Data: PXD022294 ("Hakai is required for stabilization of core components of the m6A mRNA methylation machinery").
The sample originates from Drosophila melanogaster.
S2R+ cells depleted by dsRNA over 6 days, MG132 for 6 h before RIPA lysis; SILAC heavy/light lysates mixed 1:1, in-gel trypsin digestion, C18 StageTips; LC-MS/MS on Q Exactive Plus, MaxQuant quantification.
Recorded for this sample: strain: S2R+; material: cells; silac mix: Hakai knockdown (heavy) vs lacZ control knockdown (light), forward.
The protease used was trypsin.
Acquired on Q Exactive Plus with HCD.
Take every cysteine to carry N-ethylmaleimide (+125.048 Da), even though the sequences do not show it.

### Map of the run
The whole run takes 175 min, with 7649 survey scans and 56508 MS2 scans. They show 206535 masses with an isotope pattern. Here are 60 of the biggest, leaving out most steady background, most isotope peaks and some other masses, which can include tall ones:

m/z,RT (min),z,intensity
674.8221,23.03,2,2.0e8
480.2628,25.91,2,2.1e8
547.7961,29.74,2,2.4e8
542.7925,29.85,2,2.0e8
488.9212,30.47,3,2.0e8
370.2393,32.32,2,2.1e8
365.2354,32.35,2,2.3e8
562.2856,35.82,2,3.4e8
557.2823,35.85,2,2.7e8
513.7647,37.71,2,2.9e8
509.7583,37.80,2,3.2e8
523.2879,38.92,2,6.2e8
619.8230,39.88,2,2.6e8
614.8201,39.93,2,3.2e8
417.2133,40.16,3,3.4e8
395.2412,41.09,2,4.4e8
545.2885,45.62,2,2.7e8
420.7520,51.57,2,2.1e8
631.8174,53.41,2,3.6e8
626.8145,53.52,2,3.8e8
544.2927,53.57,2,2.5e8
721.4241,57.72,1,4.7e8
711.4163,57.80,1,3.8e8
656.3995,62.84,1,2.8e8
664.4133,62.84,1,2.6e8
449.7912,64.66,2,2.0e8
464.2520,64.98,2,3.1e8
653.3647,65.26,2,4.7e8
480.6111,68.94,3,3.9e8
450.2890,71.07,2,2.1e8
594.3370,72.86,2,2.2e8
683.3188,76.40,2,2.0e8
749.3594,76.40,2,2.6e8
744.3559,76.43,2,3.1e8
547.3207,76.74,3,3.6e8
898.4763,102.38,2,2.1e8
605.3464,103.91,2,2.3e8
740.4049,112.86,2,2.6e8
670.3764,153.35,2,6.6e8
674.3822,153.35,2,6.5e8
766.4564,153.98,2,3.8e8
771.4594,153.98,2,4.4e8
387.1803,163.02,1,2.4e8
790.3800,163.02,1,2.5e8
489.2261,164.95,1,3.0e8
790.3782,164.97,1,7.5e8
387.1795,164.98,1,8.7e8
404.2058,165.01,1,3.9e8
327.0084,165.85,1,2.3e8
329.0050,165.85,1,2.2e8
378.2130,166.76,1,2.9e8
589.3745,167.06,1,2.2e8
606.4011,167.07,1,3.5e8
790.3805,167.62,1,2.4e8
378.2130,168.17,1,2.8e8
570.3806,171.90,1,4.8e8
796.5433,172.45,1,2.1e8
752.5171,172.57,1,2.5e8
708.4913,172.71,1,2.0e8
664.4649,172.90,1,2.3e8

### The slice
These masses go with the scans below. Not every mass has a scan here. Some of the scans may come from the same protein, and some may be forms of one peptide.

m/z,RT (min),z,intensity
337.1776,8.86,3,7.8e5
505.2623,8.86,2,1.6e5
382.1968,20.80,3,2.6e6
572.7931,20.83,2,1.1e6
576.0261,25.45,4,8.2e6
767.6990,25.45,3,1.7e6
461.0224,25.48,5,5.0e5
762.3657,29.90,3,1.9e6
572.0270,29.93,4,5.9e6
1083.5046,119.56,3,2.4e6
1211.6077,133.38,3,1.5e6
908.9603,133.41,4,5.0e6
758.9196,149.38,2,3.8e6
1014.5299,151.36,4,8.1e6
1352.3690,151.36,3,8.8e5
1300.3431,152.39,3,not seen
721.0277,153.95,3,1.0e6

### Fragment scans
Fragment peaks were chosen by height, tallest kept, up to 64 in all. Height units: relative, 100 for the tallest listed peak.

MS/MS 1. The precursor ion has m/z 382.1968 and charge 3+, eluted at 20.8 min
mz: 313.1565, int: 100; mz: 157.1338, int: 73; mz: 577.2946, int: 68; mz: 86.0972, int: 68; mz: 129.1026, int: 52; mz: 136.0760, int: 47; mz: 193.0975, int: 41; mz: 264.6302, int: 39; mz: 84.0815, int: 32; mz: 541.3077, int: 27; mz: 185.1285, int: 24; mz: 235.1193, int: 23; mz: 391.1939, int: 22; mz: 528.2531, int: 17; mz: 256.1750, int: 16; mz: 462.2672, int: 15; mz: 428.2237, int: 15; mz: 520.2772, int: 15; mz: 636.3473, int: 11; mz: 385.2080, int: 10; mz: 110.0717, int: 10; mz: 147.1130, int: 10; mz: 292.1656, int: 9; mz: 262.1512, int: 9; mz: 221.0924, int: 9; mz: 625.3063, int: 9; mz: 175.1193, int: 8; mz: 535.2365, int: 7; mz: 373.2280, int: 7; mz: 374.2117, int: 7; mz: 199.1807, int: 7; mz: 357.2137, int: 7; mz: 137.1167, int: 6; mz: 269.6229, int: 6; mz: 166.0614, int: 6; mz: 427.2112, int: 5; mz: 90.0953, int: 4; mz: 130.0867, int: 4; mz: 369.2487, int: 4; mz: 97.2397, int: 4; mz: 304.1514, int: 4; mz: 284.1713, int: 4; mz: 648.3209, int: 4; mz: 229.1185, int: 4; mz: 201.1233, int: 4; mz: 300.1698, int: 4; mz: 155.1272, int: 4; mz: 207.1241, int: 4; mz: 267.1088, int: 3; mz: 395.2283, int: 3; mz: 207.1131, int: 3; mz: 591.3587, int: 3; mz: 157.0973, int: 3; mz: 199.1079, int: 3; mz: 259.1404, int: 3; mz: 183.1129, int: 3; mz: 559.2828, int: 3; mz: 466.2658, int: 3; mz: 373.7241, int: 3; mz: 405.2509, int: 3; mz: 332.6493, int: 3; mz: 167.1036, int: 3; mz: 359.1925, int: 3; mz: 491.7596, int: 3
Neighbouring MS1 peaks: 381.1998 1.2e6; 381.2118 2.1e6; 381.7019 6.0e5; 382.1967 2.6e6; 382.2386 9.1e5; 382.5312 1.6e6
Fragment assignments:
84.0815 imm. K-NH3
86.0972 imm. L/I
110.0717 imm. H
136.0760 imm. Y
175.1193 y(1)
262.1512 y(2)
264.6302 y(4)++
292.1656 b(2)
304.1514 y(5)-H2O++
313.1565 y(5)++
357.2137 internal KLD
391.1939 y(3)
405.2509 b(3)
427.2112 y(7)++
520.2772 b(4)
528.2531 y(4)
625.3063 y(5)
Top candidate: YKLDPHESR (near certain)

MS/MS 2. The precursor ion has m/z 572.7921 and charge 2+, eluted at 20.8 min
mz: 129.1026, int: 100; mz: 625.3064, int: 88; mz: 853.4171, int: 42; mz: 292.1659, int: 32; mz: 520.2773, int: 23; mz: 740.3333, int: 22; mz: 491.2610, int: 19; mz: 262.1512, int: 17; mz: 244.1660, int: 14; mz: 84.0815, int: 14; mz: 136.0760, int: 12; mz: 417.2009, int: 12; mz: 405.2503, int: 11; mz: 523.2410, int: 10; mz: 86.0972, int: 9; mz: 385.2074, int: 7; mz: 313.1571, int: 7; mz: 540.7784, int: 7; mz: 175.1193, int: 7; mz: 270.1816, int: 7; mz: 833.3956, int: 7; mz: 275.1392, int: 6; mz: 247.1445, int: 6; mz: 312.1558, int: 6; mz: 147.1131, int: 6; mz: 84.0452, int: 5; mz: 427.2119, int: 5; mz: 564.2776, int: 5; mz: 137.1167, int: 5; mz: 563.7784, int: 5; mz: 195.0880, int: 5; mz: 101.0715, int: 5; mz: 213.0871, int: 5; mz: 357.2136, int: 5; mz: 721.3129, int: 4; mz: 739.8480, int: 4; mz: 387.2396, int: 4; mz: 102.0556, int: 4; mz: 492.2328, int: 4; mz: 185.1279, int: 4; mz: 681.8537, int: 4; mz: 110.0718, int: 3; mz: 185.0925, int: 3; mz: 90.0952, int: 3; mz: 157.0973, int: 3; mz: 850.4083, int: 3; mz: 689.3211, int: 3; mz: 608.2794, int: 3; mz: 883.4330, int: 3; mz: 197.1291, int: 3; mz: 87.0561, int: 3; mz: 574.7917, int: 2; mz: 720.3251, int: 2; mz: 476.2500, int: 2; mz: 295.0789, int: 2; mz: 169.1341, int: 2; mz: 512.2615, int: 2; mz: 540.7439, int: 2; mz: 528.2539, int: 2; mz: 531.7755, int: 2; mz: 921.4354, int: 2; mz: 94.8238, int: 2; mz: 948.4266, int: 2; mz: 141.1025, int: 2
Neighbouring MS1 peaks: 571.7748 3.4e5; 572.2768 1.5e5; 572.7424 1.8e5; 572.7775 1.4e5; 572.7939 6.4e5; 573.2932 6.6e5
Same neutral mass as scan 1, in a different charge state and at about the same time. Shared peaks include scan 1's b(3), b(4), y(1), y(2), y(4), y(5), y(5)++ and y(7)++.
Fragment assignments:
84.0452 imm. E-H2O
84.0815 imm. K-NH3
86.0972 imm. L/I
102.0556 imm. E
110.0718 imm. H
136.0760 imm. Y
175.1193 y(1)
185.0925 internal DP-CO
213.0871 internal DP
262.1512 y(2)
275.1392 b(2)-NH3
292.1659 b(2)
313.1571 y(5)++
357.2136 internal KLD
387.2396 b(3)-H2O
405.2503 b(3)
427.2119 y(7)++
491.2610 y(8)++
520.2773 b(4)
528.2539 y(4)
564.2776 prec-NH3++
608.2794 y(5)-NH3
625.3064 y(5)
740.3333 y(6)
853.4171 y(7)
883.4330 b(7)
Top candidate: YKLDPHESR (near certain)

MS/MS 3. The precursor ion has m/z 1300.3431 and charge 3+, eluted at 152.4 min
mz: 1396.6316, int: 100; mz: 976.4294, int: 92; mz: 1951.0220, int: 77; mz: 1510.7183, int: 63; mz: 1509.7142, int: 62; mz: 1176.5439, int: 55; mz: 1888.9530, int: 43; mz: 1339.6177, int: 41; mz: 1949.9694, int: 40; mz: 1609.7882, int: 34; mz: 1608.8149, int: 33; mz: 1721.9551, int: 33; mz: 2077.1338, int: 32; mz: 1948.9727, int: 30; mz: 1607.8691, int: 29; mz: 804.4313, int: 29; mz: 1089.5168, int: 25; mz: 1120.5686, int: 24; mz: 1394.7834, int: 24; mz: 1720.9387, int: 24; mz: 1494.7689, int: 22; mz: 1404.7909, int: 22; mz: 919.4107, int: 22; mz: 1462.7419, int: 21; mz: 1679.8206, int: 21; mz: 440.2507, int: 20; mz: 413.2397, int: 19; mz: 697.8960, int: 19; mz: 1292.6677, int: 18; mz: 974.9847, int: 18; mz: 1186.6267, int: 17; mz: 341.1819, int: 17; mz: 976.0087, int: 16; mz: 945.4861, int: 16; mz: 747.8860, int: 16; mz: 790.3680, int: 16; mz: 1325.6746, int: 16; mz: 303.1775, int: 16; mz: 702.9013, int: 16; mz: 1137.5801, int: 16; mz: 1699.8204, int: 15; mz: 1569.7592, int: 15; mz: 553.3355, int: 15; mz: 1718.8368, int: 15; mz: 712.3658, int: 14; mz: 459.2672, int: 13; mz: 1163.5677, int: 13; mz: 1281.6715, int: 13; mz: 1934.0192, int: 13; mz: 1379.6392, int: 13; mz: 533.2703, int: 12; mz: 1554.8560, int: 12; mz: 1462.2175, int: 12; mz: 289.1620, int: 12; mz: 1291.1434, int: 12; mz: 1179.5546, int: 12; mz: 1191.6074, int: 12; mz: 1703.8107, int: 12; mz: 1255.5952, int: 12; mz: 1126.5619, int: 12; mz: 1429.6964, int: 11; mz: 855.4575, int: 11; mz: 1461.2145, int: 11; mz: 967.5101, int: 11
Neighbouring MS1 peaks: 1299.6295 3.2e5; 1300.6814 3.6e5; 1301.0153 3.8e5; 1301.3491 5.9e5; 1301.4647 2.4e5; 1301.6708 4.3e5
Fragment assignments:
303.1775 y(2)
341.1819 internal PTAA
413.2397 b(4)
440.2507 internal PTAAV
533.2703 y(4)
553.3355 internal PTAAVL
747.8860 b(15)++
790.3680 y(6)
804.4313 b(16)++
855.4575 b(9)
919.4107 y(7)
967.5101 b(19)-NH3++
974.9847 y(18)++
976.0087 b(19)++
976.4294 y(8)
1089.5168 y(9)
1137.5801 b(23)-NH3++
1176.5439 y(10)
1186.6267 b(24)-H2O++
1339.6177 y(11)
1396.6316 y(12)
1494.7689 b(15)
1509.7142 y(13)
1510.7183 y(13) isotope
1607.8691 b(16)
1679.8206 y(15)
1720.9387 b(17)
1721.9551 b(17) isotope
1934.0192 b(19)-NH3
1948.9727 y(18)
1949.9694 y(18) isotope
1951.0220 b(19)
Top candidate: LLADAAQTAGFHVAQIITEPTAAVLGYSIGEEQTEQR (very likely)

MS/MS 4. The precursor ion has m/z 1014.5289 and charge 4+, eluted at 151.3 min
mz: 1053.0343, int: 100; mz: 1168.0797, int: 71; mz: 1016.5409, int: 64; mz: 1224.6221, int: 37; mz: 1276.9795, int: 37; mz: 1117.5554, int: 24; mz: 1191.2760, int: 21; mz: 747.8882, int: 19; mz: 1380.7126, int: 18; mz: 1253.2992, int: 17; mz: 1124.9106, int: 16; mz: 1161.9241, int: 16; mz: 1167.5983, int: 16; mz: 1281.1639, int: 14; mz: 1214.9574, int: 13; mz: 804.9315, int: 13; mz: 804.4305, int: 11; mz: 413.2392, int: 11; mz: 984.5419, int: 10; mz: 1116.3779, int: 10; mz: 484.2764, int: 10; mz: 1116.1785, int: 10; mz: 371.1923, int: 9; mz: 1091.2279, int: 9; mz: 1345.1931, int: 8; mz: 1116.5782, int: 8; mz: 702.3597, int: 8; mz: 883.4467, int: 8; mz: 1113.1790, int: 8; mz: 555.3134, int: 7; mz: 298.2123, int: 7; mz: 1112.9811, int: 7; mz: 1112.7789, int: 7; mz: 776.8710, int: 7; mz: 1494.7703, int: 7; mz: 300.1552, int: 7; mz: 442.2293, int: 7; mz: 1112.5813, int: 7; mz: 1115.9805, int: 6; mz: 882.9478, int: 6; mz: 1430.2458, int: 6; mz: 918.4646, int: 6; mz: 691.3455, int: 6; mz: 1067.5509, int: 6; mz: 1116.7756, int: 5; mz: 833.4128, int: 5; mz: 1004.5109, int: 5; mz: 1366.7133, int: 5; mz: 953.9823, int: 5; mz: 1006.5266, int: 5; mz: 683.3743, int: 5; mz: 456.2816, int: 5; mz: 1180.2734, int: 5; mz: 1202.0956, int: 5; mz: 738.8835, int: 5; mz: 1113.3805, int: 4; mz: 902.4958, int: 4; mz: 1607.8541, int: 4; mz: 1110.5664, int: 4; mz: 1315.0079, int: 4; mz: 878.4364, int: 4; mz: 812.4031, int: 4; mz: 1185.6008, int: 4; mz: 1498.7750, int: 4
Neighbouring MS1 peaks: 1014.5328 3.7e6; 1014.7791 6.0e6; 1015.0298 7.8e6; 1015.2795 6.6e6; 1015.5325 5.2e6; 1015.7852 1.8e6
Compared with scan 3, this peptide measures about 156.08 Da heavier. Shared peaks include scan 3's b(4), b(15), b(15)++, b(16) and b(16)++. Moved by the same mass, divided by the ion's charge: scan 3's y(18)++ to 1053.0343 (y(19)++ here).
Fragment assignments:
298.2123 b(3)
300.1552 internal LAD
371.1923 internal LADA
413.2392 b(4)
456.2816 a(5)
484.2764 b(5)
555.3134 b(6)
683.3743 b(7)
702.3597 y(19)+++
738.8835 b(15)-H2O++
747.8882 b(15)++
776.8710 y(13)++
804.4305 b(16)++
804.9315 b(16)++ isotope
833.4128 y(14)++
882.9478 y(15)++
883.4467 y(15)++ isotope
902.4958 b(18)-H2O++
918.4646 y(16)++
953.9823 y(17)++
1004.5109 y(18)++
1053.0343 y(19)++
1067.5509 y(29)+++
1091.2279 y(30)+++
1117.5554 y(20)++
1124.9106 y(31)+++
1167.5983 y(32)+++
1168.0797 y(21)++
1191.2760 y(33)+++
1214.9574 y(34)+++
1224.6221 y(22)++
1253.2992 y(35)+++
1276.9795 y(36)+++
1281.1639 y(23)++
1345.1931 y(24)++
1366.7133 b(14)
1380.7126 y(25)++
1430.2458 y(26)++
1494.7703 b(15)
1498.7750 y(27)++
1607.8541 b(16)
Top candidate: LLADAAQTAGFHVAQIITEPTAAVLGYSIGEEQTEQRR (near certain)

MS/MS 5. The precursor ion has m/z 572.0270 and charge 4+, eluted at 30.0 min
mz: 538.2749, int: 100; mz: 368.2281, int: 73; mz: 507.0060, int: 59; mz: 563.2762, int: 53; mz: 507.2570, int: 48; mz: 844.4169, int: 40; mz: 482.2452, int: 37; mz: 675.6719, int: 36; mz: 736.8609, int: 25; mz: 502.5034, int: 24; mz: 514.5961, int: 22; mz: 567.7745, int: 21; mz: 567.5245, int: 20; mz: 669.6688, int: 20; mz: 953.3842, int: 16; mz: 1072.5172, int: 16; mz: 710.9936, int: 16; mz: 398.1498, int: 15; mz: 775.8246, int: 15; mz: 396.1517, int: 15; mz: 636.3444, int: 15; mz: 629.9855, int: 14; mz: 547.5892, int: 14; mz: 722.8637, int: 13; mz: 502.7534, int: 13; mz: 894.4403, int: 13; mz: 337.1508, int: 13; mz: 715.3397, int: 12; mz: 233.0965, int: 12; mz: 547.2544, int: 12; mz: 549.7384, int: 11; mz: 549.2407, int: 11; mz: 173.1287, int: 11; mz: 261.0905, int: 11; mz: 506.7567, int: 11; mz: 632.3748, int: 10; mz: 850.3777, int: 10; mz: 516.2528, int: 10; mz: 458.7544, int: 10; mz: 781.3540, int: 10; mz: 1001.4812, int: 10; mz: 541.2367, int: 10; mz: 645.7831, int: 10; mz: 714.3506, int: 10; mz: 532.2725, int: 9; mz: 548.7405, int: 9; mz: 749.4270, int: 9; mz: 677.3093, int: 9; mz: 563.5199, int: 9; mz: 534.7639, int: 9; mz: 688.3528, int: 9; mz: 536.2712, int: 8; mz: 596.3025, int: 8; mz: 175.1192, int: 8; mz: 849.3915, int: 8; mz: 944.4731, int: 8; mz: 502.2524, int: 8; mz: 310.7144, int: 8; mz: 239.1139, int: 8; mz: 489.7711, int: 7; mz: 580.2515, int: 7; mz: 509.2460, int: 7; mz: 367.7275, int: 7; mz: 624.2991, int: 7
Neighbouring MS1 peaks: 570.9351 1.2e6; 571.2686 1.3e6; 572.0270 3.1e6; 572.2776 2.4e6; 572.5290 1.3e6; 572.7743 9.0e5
Fragment assignments:
233.0965 a(2)
239.1139 internal HT
261.0905 b(2)
310.7144 y(5)++
368.2281 y(6)++
398.1498 b(3)
489.7711 y(8)++
507.0060 y(17)++++
507.2570 y(17)++++ isotope
538.2749 y(9)-H2O++
563.2762 y(14)+++
567.5245 prec-H2O++++
567.7745 prec-NH3++++
580.2515 b(5)-H2O
596.3025 y(15)+++
629.9855 y(16)+++
675.6719 y(17)+++
677.3093 b(17)+++
710.9936 b(18)+++
775.8246 b(13)++
844.4169 y(14)++
944.4731 y(16)++
Top candidate: MEHTVPSDR[Label:13C(6)15N(4)]EDQDDR[Label:13C(6)15N(4)]VVTK[Label:13C(6)15N(2)] (near certain)

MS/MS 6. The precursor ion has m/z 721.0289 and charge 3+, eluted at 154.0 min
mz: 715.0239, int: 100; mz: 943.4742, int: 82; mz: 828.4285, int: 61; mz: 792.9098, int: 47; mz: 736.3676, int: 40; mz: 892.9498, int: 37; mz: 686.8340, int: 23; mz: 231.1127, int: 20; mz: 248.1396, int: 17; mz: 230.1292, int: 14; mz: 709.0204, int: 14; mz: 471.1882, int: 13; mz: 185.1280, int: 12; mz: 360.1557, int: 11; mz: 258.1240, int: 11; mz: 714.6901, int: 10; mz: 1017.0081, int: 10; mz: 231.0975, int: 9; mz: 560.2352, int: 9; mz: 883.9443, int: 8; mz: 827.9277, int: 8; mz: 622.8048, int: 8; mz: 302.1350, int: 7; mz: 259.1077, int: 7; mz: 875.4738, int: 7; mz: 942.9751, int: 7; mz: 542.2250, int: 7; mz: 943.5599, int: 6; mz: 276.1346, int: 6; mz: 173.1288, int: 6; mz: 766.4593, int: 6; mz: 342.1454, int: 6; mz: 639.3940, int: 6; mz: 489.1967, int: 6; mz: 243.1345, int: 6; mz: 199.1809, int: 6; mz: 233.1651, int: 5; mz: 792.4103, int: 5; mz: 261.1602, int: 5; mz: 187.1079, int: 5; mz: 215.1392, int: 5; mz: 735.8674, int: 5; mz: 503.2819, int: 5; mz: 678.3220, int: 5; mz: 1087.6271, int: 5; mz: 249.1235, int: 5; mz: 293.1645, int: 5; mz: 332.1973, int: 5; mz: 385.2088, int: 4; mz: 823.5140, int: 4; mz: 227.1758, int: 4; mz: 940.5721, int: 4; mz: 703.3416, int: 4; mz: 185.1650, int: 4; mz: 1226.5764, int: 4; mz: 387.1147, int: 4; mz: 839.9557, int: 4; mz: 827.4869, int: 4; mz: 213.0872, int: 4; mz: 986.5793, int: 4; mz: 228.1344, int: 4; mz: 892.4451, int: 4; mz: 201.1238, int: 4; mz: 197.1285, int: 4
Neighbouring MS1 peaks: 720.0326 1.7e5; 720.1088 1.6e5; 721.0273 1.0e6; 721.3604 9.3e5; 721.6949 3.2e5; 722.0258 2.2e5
Fragment assignments:
185.1280 y(1)
213.0872 internal TE-H2O
228.1344 internal VQ
231.0975 internal TE
231.1127 internal FT-H2O
233.1651 internal FI-CO
248.1396 a(2)
249.1235 internal FT
258.1240 b(2)-H2O
259.1077 b(2)-NH3
261.1602 internal FI
276.1346 b(2)
302.1350 internal TEA
360.1557 b(3)-NH3
471.1882 internal ICE
489.1967 b(4)-NH3
560.2352 b(5)-NH3
622.8048 y(8)++
678.3220 y(9)-NH3++
686.8340 y(9)++
715.0239 prec-H2O+++
736.3676 y(10)++
792.9098 y(11)++
828.4285 y(12)++
883.9443 y(13)-H2O++
892.9498 y(13)++
943.4742 y(14)++
1017.0081 y(15)++
Top candidate: QFTEALVQFICEEFR[Label:13C(6)15N(4)]R[Label:13C(6)15N(4)] (near certain)

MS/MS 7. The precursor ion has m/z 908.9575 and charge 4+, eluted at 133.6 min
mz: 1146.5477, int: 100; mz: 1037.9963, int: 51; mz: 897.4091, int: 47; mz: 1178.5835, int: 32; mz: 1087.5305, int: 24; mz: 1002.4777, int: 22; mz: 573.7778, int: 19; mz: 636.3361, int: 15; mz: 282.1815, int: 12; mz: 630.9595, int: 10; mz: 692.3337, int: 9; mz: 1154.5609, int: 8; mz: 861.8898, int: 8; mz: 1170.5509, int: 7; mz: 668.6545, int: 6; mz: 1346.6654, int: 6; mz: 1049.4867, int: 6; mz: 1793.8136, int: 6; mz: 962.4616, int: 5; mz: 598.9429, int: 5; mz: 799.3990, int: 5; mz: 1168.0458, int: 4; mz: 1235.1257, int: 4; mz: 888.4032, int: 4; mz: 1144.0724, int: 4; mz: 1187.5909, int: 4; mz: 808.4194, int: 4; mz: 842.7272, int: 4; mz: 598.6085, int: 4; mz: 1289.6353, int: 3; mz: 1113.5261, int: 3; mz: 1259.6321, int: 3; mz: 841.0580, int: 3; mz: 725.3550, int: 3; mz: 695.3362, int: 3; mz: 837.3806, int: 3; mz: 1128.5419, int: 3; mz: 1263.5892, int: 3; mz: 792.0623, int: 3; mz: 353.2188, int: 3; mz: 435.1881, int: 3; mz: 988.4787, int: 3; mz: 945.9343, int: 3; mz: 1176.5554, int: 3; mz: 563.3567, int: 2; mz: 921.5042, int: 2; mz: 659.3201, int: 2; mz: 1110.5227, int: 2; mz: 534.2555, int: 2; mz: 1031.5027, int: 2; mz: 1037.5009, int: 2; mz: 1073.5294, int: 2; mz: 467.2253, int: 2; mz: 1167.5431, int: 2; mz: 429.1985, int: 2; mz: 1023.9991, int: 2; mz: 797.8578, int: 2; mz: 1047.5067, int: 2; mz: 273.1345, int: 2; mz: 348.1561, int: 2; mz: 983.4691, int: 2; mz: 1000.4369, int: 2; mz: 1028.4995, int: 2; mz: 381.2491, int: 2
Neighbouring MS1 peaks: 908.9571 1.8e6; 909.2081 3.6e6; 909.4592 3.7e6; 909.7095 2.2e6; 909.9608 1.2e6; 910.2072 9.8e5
Fragment assignments:
282.1815 internal API
348.1561 internal PSY
353.2188 internal APIA
381.2491 internal PIAV
573.7778 y(10)++
598.6085 b(16)+++
598.9429 b(16)+++ isotope
630.9595 b(17)+++
636.3361 y(6)
668.6545 b(18)+++
692.3337 b(19)+++
725.3550 b(20)+++
792.0623 b(22)+++
797.8578 b(14)++
799.3990 y(7)
861.8898 b(15)++
888.4032 b(16)-H2O++
897.4091 b(16)++
945.9343 b(17)++
962.4616 y(8)
1002.4777 b(18)++
1037.5009 b(9)-H2O
1037.9963 b(19)++
1049.4867 y(9)
1087.5305 b(20)++
1128.5419 y(10)-H2O
1144.0724 b(21)++
1146.5477 y(10)
1178.5835 b(22)-H2O++
1187.5909 b(22)++
1235.1257 b(23)-H2O++
1259.6321 y(11)
1289.6353 y(24)++
1346.6654 y(12)
1793.8136 b(16)
Top candidate: AELELAHQYHTDGEQAPIAVLSIPSYYPASAYK (very likely)

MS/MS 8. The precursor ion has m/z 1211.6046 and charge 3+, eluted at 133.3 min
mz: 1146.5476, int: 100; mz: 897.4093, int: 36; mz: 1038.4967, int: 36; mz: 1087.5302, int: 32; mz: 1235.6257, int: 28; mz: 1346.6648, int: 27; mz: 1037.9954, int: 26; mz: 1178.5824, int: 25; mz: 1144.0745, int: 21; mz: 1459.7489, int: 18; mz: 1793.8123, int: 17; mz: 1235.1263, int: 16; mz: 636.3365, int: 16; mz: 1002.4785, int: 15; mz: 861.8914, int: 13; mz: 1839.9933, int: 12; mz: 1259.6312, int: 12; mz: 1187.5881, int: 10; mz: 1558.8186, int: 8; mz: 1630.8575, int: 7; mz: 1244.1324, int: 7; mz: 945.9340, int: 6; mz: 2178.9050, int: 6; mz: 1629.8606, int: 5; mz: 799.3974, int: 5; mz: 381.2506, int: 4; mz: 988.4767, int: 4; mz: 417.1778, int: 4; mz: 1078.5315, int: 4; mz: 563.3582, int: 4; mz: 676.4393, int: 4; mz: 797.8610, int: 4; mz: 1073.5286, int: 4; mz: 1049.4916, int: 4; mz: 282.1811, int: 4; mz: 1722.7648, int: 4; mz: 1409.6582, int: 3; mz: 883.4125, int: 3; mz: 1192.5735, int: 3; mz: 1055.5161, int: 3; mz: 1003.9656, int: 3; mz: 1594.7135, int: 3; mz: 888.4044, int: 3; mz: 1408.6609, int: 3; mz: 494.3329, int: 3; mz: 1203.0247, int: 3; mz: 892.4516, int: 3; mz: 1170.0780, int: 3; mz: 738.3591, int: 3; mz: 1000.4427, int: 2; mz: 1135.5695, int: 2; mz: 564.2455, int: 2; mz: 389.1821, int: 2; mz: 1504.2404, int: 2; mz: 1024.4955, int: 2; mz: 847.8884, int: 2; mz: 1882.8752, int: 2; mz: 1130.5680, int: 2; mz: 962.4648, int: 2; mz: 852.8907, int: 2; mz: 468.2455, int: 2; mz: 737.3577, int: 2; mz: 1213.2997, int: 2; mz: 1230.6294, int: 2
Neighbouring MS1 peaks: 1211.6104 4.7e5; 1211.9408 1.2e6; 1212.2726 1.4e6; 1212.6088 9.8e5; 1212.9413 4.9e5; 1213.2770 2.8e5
Same neutral mass as scan 7, in a different charge state and at about the same time. Shared peaks include scan 7's b(22)++, y(6), y(7), y(8), y(9), y(10), y(11) and y(12).
Fragment assignments:
282.1811 internal API
381.2506 internal PIAV
468.2455 y(4)
494.3329 internal PIAVL
636.3365 y(6)
797.8610 b(14)++
799.3974 y(7)
852.8907 b(15)-H2O++
861.8914 b(15)++
888.4044 b(16)-H2O++
892.4516 b(8)
897.4093 b(16)++
945.9340 b(17)++
962.4648 y(8)
1002.4785 b(18)++
1037.9954 b(19)++
1038.4967 b(9)-NH3
1049.4916 y(9)
1055.5161 b(9)
1078.5315 b(20)-H2O++
1087.5302 b(20)++
1135.5695 b(21)-NH3++
1144.0745 b(21)++
1146.5476 y(10)
1178.5824 b(22)-H2O++
1187.5881 b(22)++
1192.5735 b(10)
1235.1263 b(23)-H2O++
1235.6257 b(23)-NH3++
1244.1324 b(23)++
1259.6312 y(11)
1346.6648 y(12)
1408.6609 b(12)
1409.6582 b(12) isotope
1459.7489 y(13)
1558.8186 y(14)
1594.7135 b(14)
1629.8606 y(15)
1630.8575 y(15) isotope
1722.7648 b(15)
1793.8123 b(16)
1839.9933 y(17)
Top candidate: AELELAHQYHTDGEQAPIAVLSIPSYYPASAYK (near certain)

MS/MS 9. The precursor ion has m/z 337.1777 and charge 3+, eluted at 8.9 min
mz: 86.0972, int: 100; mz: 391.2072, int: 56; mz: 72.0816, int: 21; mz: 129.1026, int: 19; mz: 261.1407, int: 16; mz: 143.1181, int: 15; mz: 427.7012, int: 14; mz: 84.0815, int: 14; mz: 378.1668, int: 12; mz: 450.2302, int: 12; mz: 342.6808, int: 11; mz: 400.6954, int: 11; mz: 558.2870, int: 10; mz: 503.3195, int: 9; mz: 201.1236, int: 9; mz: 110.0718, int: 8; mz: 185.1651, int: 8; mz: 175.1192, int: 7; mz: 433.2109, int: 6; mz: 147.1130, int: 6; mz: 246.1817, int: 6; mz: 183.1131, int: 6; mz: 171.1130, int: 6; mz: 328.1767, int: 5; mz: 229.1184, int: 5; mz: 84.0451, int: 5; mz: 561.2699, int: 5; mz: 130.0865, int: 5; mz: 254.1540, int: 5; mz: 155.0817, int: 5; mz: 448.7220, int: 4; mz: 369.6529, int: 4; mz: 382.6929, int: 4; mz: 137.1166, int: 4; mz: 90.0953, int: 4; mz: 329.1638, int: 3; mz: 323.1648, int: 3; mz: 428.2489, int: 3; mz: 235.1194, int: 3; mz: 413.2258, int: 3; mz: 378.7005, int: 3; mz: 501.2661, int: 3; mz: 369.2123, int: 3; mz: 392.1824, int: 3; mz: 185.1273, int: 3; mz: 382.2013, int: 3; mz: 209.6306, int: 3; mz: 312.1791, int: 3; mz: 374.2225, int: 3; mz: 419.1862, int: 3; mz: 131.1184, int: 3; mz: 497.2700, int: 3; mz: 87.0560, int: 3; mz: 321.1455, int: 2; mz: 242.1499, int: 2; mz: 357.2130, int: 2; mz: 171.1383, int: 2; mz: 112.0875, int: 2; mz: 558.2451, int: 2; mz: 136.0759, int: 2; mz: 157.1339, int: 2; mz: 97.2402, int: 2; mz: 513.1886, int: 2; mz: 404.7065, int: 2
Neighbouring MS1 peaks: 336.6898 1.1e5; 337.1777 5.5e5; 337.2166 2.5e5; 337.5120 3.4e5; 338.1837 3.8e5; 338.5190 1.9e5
Fragment assignments:
84.0451 imm. E-H2O
86.0972 imm. L/I
110.0718 imm. H
112.0875 imm. R-NH3
175.1192 y(1)
201.1236 a(2)
209.6306 y(3)++
229.1184 b(2)
235.1194 internal PH
261.1407 y(6)+++
342.6808 y(5)++
382.2013 y(6)-H2O++
382.6929 y(6)-NH3++
391.2072 y(6)++
448.7220 y(7)++
Top candidate: LDPHESRR (very likely)

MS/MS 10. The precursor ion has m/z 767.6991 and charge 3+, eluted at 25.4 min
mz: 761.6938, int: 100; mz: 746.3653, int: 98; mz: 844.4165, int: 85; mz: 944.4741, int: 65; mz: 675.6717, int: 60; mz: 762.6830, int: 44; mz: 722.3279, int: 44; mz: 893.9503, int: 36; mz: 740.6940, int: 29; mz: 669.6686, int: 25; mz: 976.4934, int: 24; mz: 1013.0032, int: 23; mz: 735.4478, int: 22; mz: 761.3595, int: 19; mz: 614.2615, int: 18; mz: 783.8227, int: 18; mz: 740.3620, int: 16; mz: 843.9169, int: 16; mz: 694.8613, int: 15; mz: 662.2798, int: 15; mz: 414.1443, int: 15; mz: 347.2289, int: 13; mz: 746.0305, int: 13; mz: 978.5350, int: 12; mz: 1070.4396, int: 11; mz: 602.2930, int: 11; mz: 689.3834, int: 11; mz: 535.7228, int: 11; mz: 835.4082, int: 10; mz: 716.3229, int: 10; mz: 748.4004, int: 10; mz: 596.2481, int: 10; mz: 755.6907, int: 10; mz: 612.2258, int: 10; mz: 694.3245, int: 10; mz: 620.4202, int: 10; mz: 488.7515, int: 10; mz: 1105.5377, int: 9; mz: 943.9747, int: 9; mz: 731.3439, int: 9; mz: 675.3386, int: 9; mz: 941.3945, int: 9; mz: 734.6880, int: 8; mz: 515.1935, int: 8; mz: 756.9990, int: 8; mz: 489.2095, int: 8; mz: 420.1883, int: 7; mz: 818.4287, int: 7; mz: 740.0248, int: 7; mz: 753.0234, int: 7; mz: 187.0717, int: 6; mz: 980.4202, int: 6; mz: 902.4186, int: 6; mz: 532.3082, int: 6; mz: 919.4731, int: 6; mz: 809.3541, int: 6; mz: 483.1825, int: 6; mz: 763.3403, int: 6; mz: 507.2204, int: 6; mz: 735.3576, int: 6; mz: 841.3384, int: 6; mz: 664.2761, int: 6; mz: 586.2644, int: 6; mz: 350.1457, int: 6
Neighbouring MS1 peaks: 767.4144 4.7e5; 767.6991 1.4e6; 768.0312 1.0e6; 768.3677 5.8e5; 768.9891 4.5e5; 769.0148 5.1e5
Compared with scan 5, this peptide measures about 16.00 Da heavier. Recurring here: that scan's y(14)++, y(16)++ and y(17)+++. Moved by the same mass, divided by the ion's charge: scan 5's b(3) to 414.1443, b(13)++ to 783.8227.
Fragment assignments:
350.1457 b(3)-CH4SO
414.1443 b(3)
515.1935 b(4)
586.2644 a(5)
596.2481 b(5)-H2O
614.2615 b(5)
620.4202 y(5)
662.2798 b(11)++
675.6717 y(17)+++
694.8613 y(11)++
735.4478 y(6)
746.3653 prec-CH4SO+++
761.6938 prec-H2O+++
783.8227 b(13)++
835.4082 y(14)-H2O++
841.3384 b(14)++
844.4165 y(14)++
893.9503 y(15)++
944.4741 y(16)++
978.5350 y(8)
1013.0032 y(17)++
Top candidate: M[Oxidation]EHTVPSDR[Label:13C(6)15N(4)]EDQDDR[Label:13C(6)15N(4)]VVTK[Label:13C(6)15N(2)] (very likely)

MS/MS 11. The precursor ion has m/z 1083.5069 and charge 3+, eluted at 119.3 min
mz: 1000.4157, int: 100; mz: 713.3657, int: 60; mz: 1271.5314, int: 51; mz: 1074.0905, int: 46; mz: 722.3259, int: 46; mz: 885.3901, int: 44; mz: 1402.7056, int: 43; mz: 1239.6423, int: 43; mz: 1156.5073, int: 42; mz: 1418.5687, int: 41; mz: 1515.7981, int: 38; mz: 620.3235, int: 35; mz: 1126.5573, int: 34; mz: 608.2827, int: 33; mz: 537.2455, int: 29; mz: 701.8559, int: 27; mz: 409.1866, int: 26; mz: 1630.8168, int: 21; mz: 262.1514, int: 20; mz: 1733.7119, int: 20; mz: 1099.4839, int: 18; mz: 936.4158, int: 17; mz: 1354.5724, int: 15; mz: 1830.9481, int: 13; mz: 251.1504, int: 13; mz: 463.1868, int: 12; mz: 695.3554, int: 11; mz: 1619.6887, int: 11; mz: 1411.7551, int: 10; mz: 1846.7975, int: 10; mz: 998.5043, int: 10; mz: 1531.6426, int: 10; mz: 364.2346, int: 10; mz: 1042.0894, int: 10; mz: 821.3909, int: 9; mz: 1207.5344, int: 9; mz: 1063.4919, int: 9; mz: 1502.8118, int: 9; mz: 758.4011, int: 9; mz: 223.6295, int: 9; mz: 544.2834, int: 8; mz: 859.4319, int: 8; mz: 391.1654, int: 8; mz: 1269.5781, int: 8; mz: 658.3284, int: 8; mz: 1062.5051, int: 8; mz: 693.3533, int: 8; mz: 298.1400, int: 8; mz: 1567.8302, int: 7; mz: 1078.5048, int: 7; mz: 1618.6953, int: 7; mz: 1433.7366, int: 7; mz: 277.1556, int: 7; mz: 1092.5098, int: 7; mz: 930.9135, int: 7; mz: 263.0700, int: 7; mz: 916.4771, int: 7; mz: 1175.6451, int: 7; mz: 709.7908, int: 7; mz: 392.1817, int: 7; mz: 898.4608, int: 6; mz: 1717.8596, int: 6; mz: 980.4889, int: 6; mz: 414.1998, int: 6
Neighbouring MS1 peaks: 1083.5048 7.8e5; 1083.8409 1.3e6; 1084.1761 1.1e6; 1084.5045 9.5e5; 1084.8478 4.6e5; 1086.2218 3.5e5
Fragment assignments:
251.1504 b(2)
262.1514 y(2)
277.1556 internal LY
364.2346 b(3)
392.1817 internal YID
414.1998 internal PSTQ
620.3235 b(11)++
695.3554 b(6)-H2O
701.8559 b(12)++
709.7908 y(12)++
713.3657 b(6)
758.4011 b(13)++
859.4319 b(15)++
980.4889 b(9)-H2O
998.5043 b(9)
1126.5573 b(10)
1175.6451 b(11)-CH4SO
1239.6423 b(11)
1402.7056 b(12)
1418.5687 y(12)
1515.7981 b(13)
1531.6426 y(13)
1618.6953 y(14)
1619.6887 y(14) isotope
1630.8168 b(14)
1717.8596 b(15)
1733.7119 y(15)
1830.9481 b(16)
1846.7975 y(16)
Top candidate: HILTTM[Oxidation]PSTQLYIDSLMDGVDYNAQM[Dioxidation]SR (long shot) / HILTTM[Oxidation]PSTQLYIDSLM[Dioxidation]DGVDYNAQMSR (long shot)
The fragments leave the site open.

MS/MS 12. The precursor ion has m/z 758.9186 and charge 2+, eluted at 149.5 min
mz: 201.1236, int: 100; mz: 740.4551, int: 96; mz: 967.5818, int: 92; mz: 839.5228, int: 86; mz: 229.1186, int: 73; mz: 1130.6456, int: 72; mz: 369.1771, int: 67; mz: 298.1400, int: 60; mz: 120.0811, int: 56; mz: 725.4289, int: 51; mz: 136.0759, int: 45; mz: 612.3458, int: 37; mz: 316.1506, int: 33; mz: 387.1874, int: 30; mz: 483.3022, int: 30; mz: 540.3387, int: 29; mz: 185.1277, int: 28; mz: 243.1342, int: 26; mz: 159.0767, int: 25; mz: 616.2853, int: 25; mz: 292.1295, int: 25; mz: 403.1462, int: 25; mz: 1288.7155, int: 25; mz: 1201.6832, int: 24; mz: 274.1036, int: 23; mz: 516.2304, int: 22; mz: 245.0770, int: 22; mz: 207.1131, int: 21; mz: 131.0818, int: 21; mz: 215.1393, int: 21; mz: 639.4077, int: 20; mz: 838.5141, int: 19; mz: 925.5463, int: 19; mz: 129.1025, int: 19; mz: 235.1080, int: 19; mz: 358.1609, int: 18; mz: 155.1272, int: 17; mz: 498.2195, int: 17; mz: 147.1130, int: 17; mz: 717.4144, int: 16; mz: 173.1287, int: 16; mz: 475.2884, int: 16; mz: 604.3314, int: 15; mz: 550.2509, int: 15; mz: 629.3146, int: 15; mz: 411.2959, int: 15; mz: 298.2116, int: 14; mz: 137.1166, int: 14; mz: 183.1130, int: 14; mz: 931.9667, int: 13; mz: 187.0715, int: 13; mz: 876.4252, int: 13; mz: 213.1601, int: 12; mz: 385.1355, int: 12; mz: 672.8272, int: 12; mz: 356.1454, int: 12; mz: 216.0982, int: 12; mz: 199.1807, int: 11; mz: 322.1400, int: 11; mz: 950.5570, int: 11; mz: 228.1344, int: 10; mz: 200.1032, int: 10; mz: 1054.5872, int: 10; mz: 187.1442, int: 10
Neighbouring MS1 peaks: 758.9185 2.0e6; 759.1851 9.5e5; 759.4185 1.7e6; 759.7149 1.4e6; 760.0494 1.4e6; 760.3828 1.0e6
Fragment assignments:
131.0818 internal SA-CO
136.0759 imm. Y
159.0767 internal SA
185.1277 y(1)
201.1236 a(2)
207.1131 internal AY-CO
215.1393 internal EL-CO
228.1344 internal QV
229.1186 b(2)
235.1080 internal AY
243.1342 internal EL
292.1295 internal YQ
298.1400 b(3)-H2O
298.2116 y(2)
316.1506 b(3)
322.1400 internal SAY
369.1771 b(4)-H2O
387.1874 b(4)
411.2959 y(3)
475.2884 y(8)-H2O++
540.3387 y(4)
550.2509 b(5)
639.4077 y(5)
740.4551 y(6)
839.5228 y(7)
950.5570 y(8)-NH3
967.5818 y(8)
1130.6456 y(9)
1201.6832 y(10)
1288.7155 y(11)
Top candidate: DLSAYQVTVELLR[Label:13C(6)15N(4)] (near certain)

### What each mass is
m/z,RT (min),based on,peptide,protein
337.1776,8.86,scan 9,LDPHESRR,LD21269p (Q9VSI1)
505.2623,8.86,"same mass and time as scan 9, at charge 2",LDPHESRR,LD21269p (Q9VSI1)
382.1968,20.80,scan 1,YKLDPHESR,LD21269p (Q9VSI1)
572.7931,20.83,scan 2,YKLDPHESR,LD21269p (Q9VSI1)
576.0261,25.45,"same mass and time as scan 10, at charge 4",M[Oxidation]EHTVPSDR[Label:13C(6)15N(4)]EDQDDR[Label:13C(6)15N(4)]VVTK[Label:13C(6)15N(2)],LD21269p (Q9VSI1)
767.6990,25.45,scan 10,M[Oxidation]EHTVPSDR[Label:13C(6)15N(4)]EDQDDR[Label:13C(6)15N(4)]VVTK[Label:13C(6)15N(2)],LD21269p (Q9VSI1)
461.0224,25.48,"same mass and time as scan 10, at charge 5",M[Oxidation]EHTVPSDR[Label:13C(6)15N(4)]EDQDDR[Label:13C(6)15N(4)]VVTK[Label:13C(6)15N(2)],LD21269p (Q9VSI1)
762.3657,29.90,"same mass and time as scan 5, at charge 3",MEHTVPSDR[Label:13C(6)15N(4)]EDQDDR[Label:13C(6)15N(4)]VVTK[Label:13C(6)15N(2)],LD21269p (Q9VSI1)
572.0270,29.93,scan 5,MEHTVPSDR[Label:13C(6)15N(4)]EDQDDR[Label:13C(6)15N(4)]VVTK[Label:13C(6)15N(2)],LD21269p (Q9VSI1)
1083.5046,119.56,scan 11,HILTTM[Oxidation]PSTQLYIDSLMDGVDYNAQM[Dioxidation]SR (only a guess),"LD21269p (Q9VSI1), if the peptide is right"
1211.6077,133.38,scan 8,AELELAHQYHTDGEQAPIAVLSIPSYYPASAYK,LD21269p (Q9VSI1)
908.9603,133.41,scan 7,AELELAHQYHTDGEQAPIAVLSIPSYYPASAYK,LD21269p (Q9VSI1)
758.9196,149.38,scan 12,DLSAYQVTVELLR[Label:13C(6)15N(4)],LD21269p (Q9VSI1)
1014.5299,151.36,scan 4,LLADAAQTAGFHVAQIITEPTAAVLGYSIGEEQTEQRR,LD21269p (Q9VSI1)
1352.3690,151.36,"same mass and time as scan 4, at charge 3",LLADAAQTAGFHVAQIITEPTAAVLGYSIGEEQTEQRR,LD21269p (Q9VSI1)
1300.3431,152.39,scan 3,LLADAAQTAGFHVAQIITEPTAAVLGYSIGEEQTEQR,LD21269p (Q9VSI1)
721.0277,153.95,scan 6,QFTEALVQFICEEFR[Label:13C(6)15N(4)]R[Label:13C(6)15N(4)],LD21269p (Q9VSI1)

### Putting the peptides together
- Scans 1, 2, 3, 4, 5, 6, 7, 8, 9, 10 and 12: 8 peptides of LD21269p (Dmel\CG7182, Q9VSI1). These scans cover residues 105-207, 246-261 and 263-272 of its 513 residues. Scan 11 may belong here too.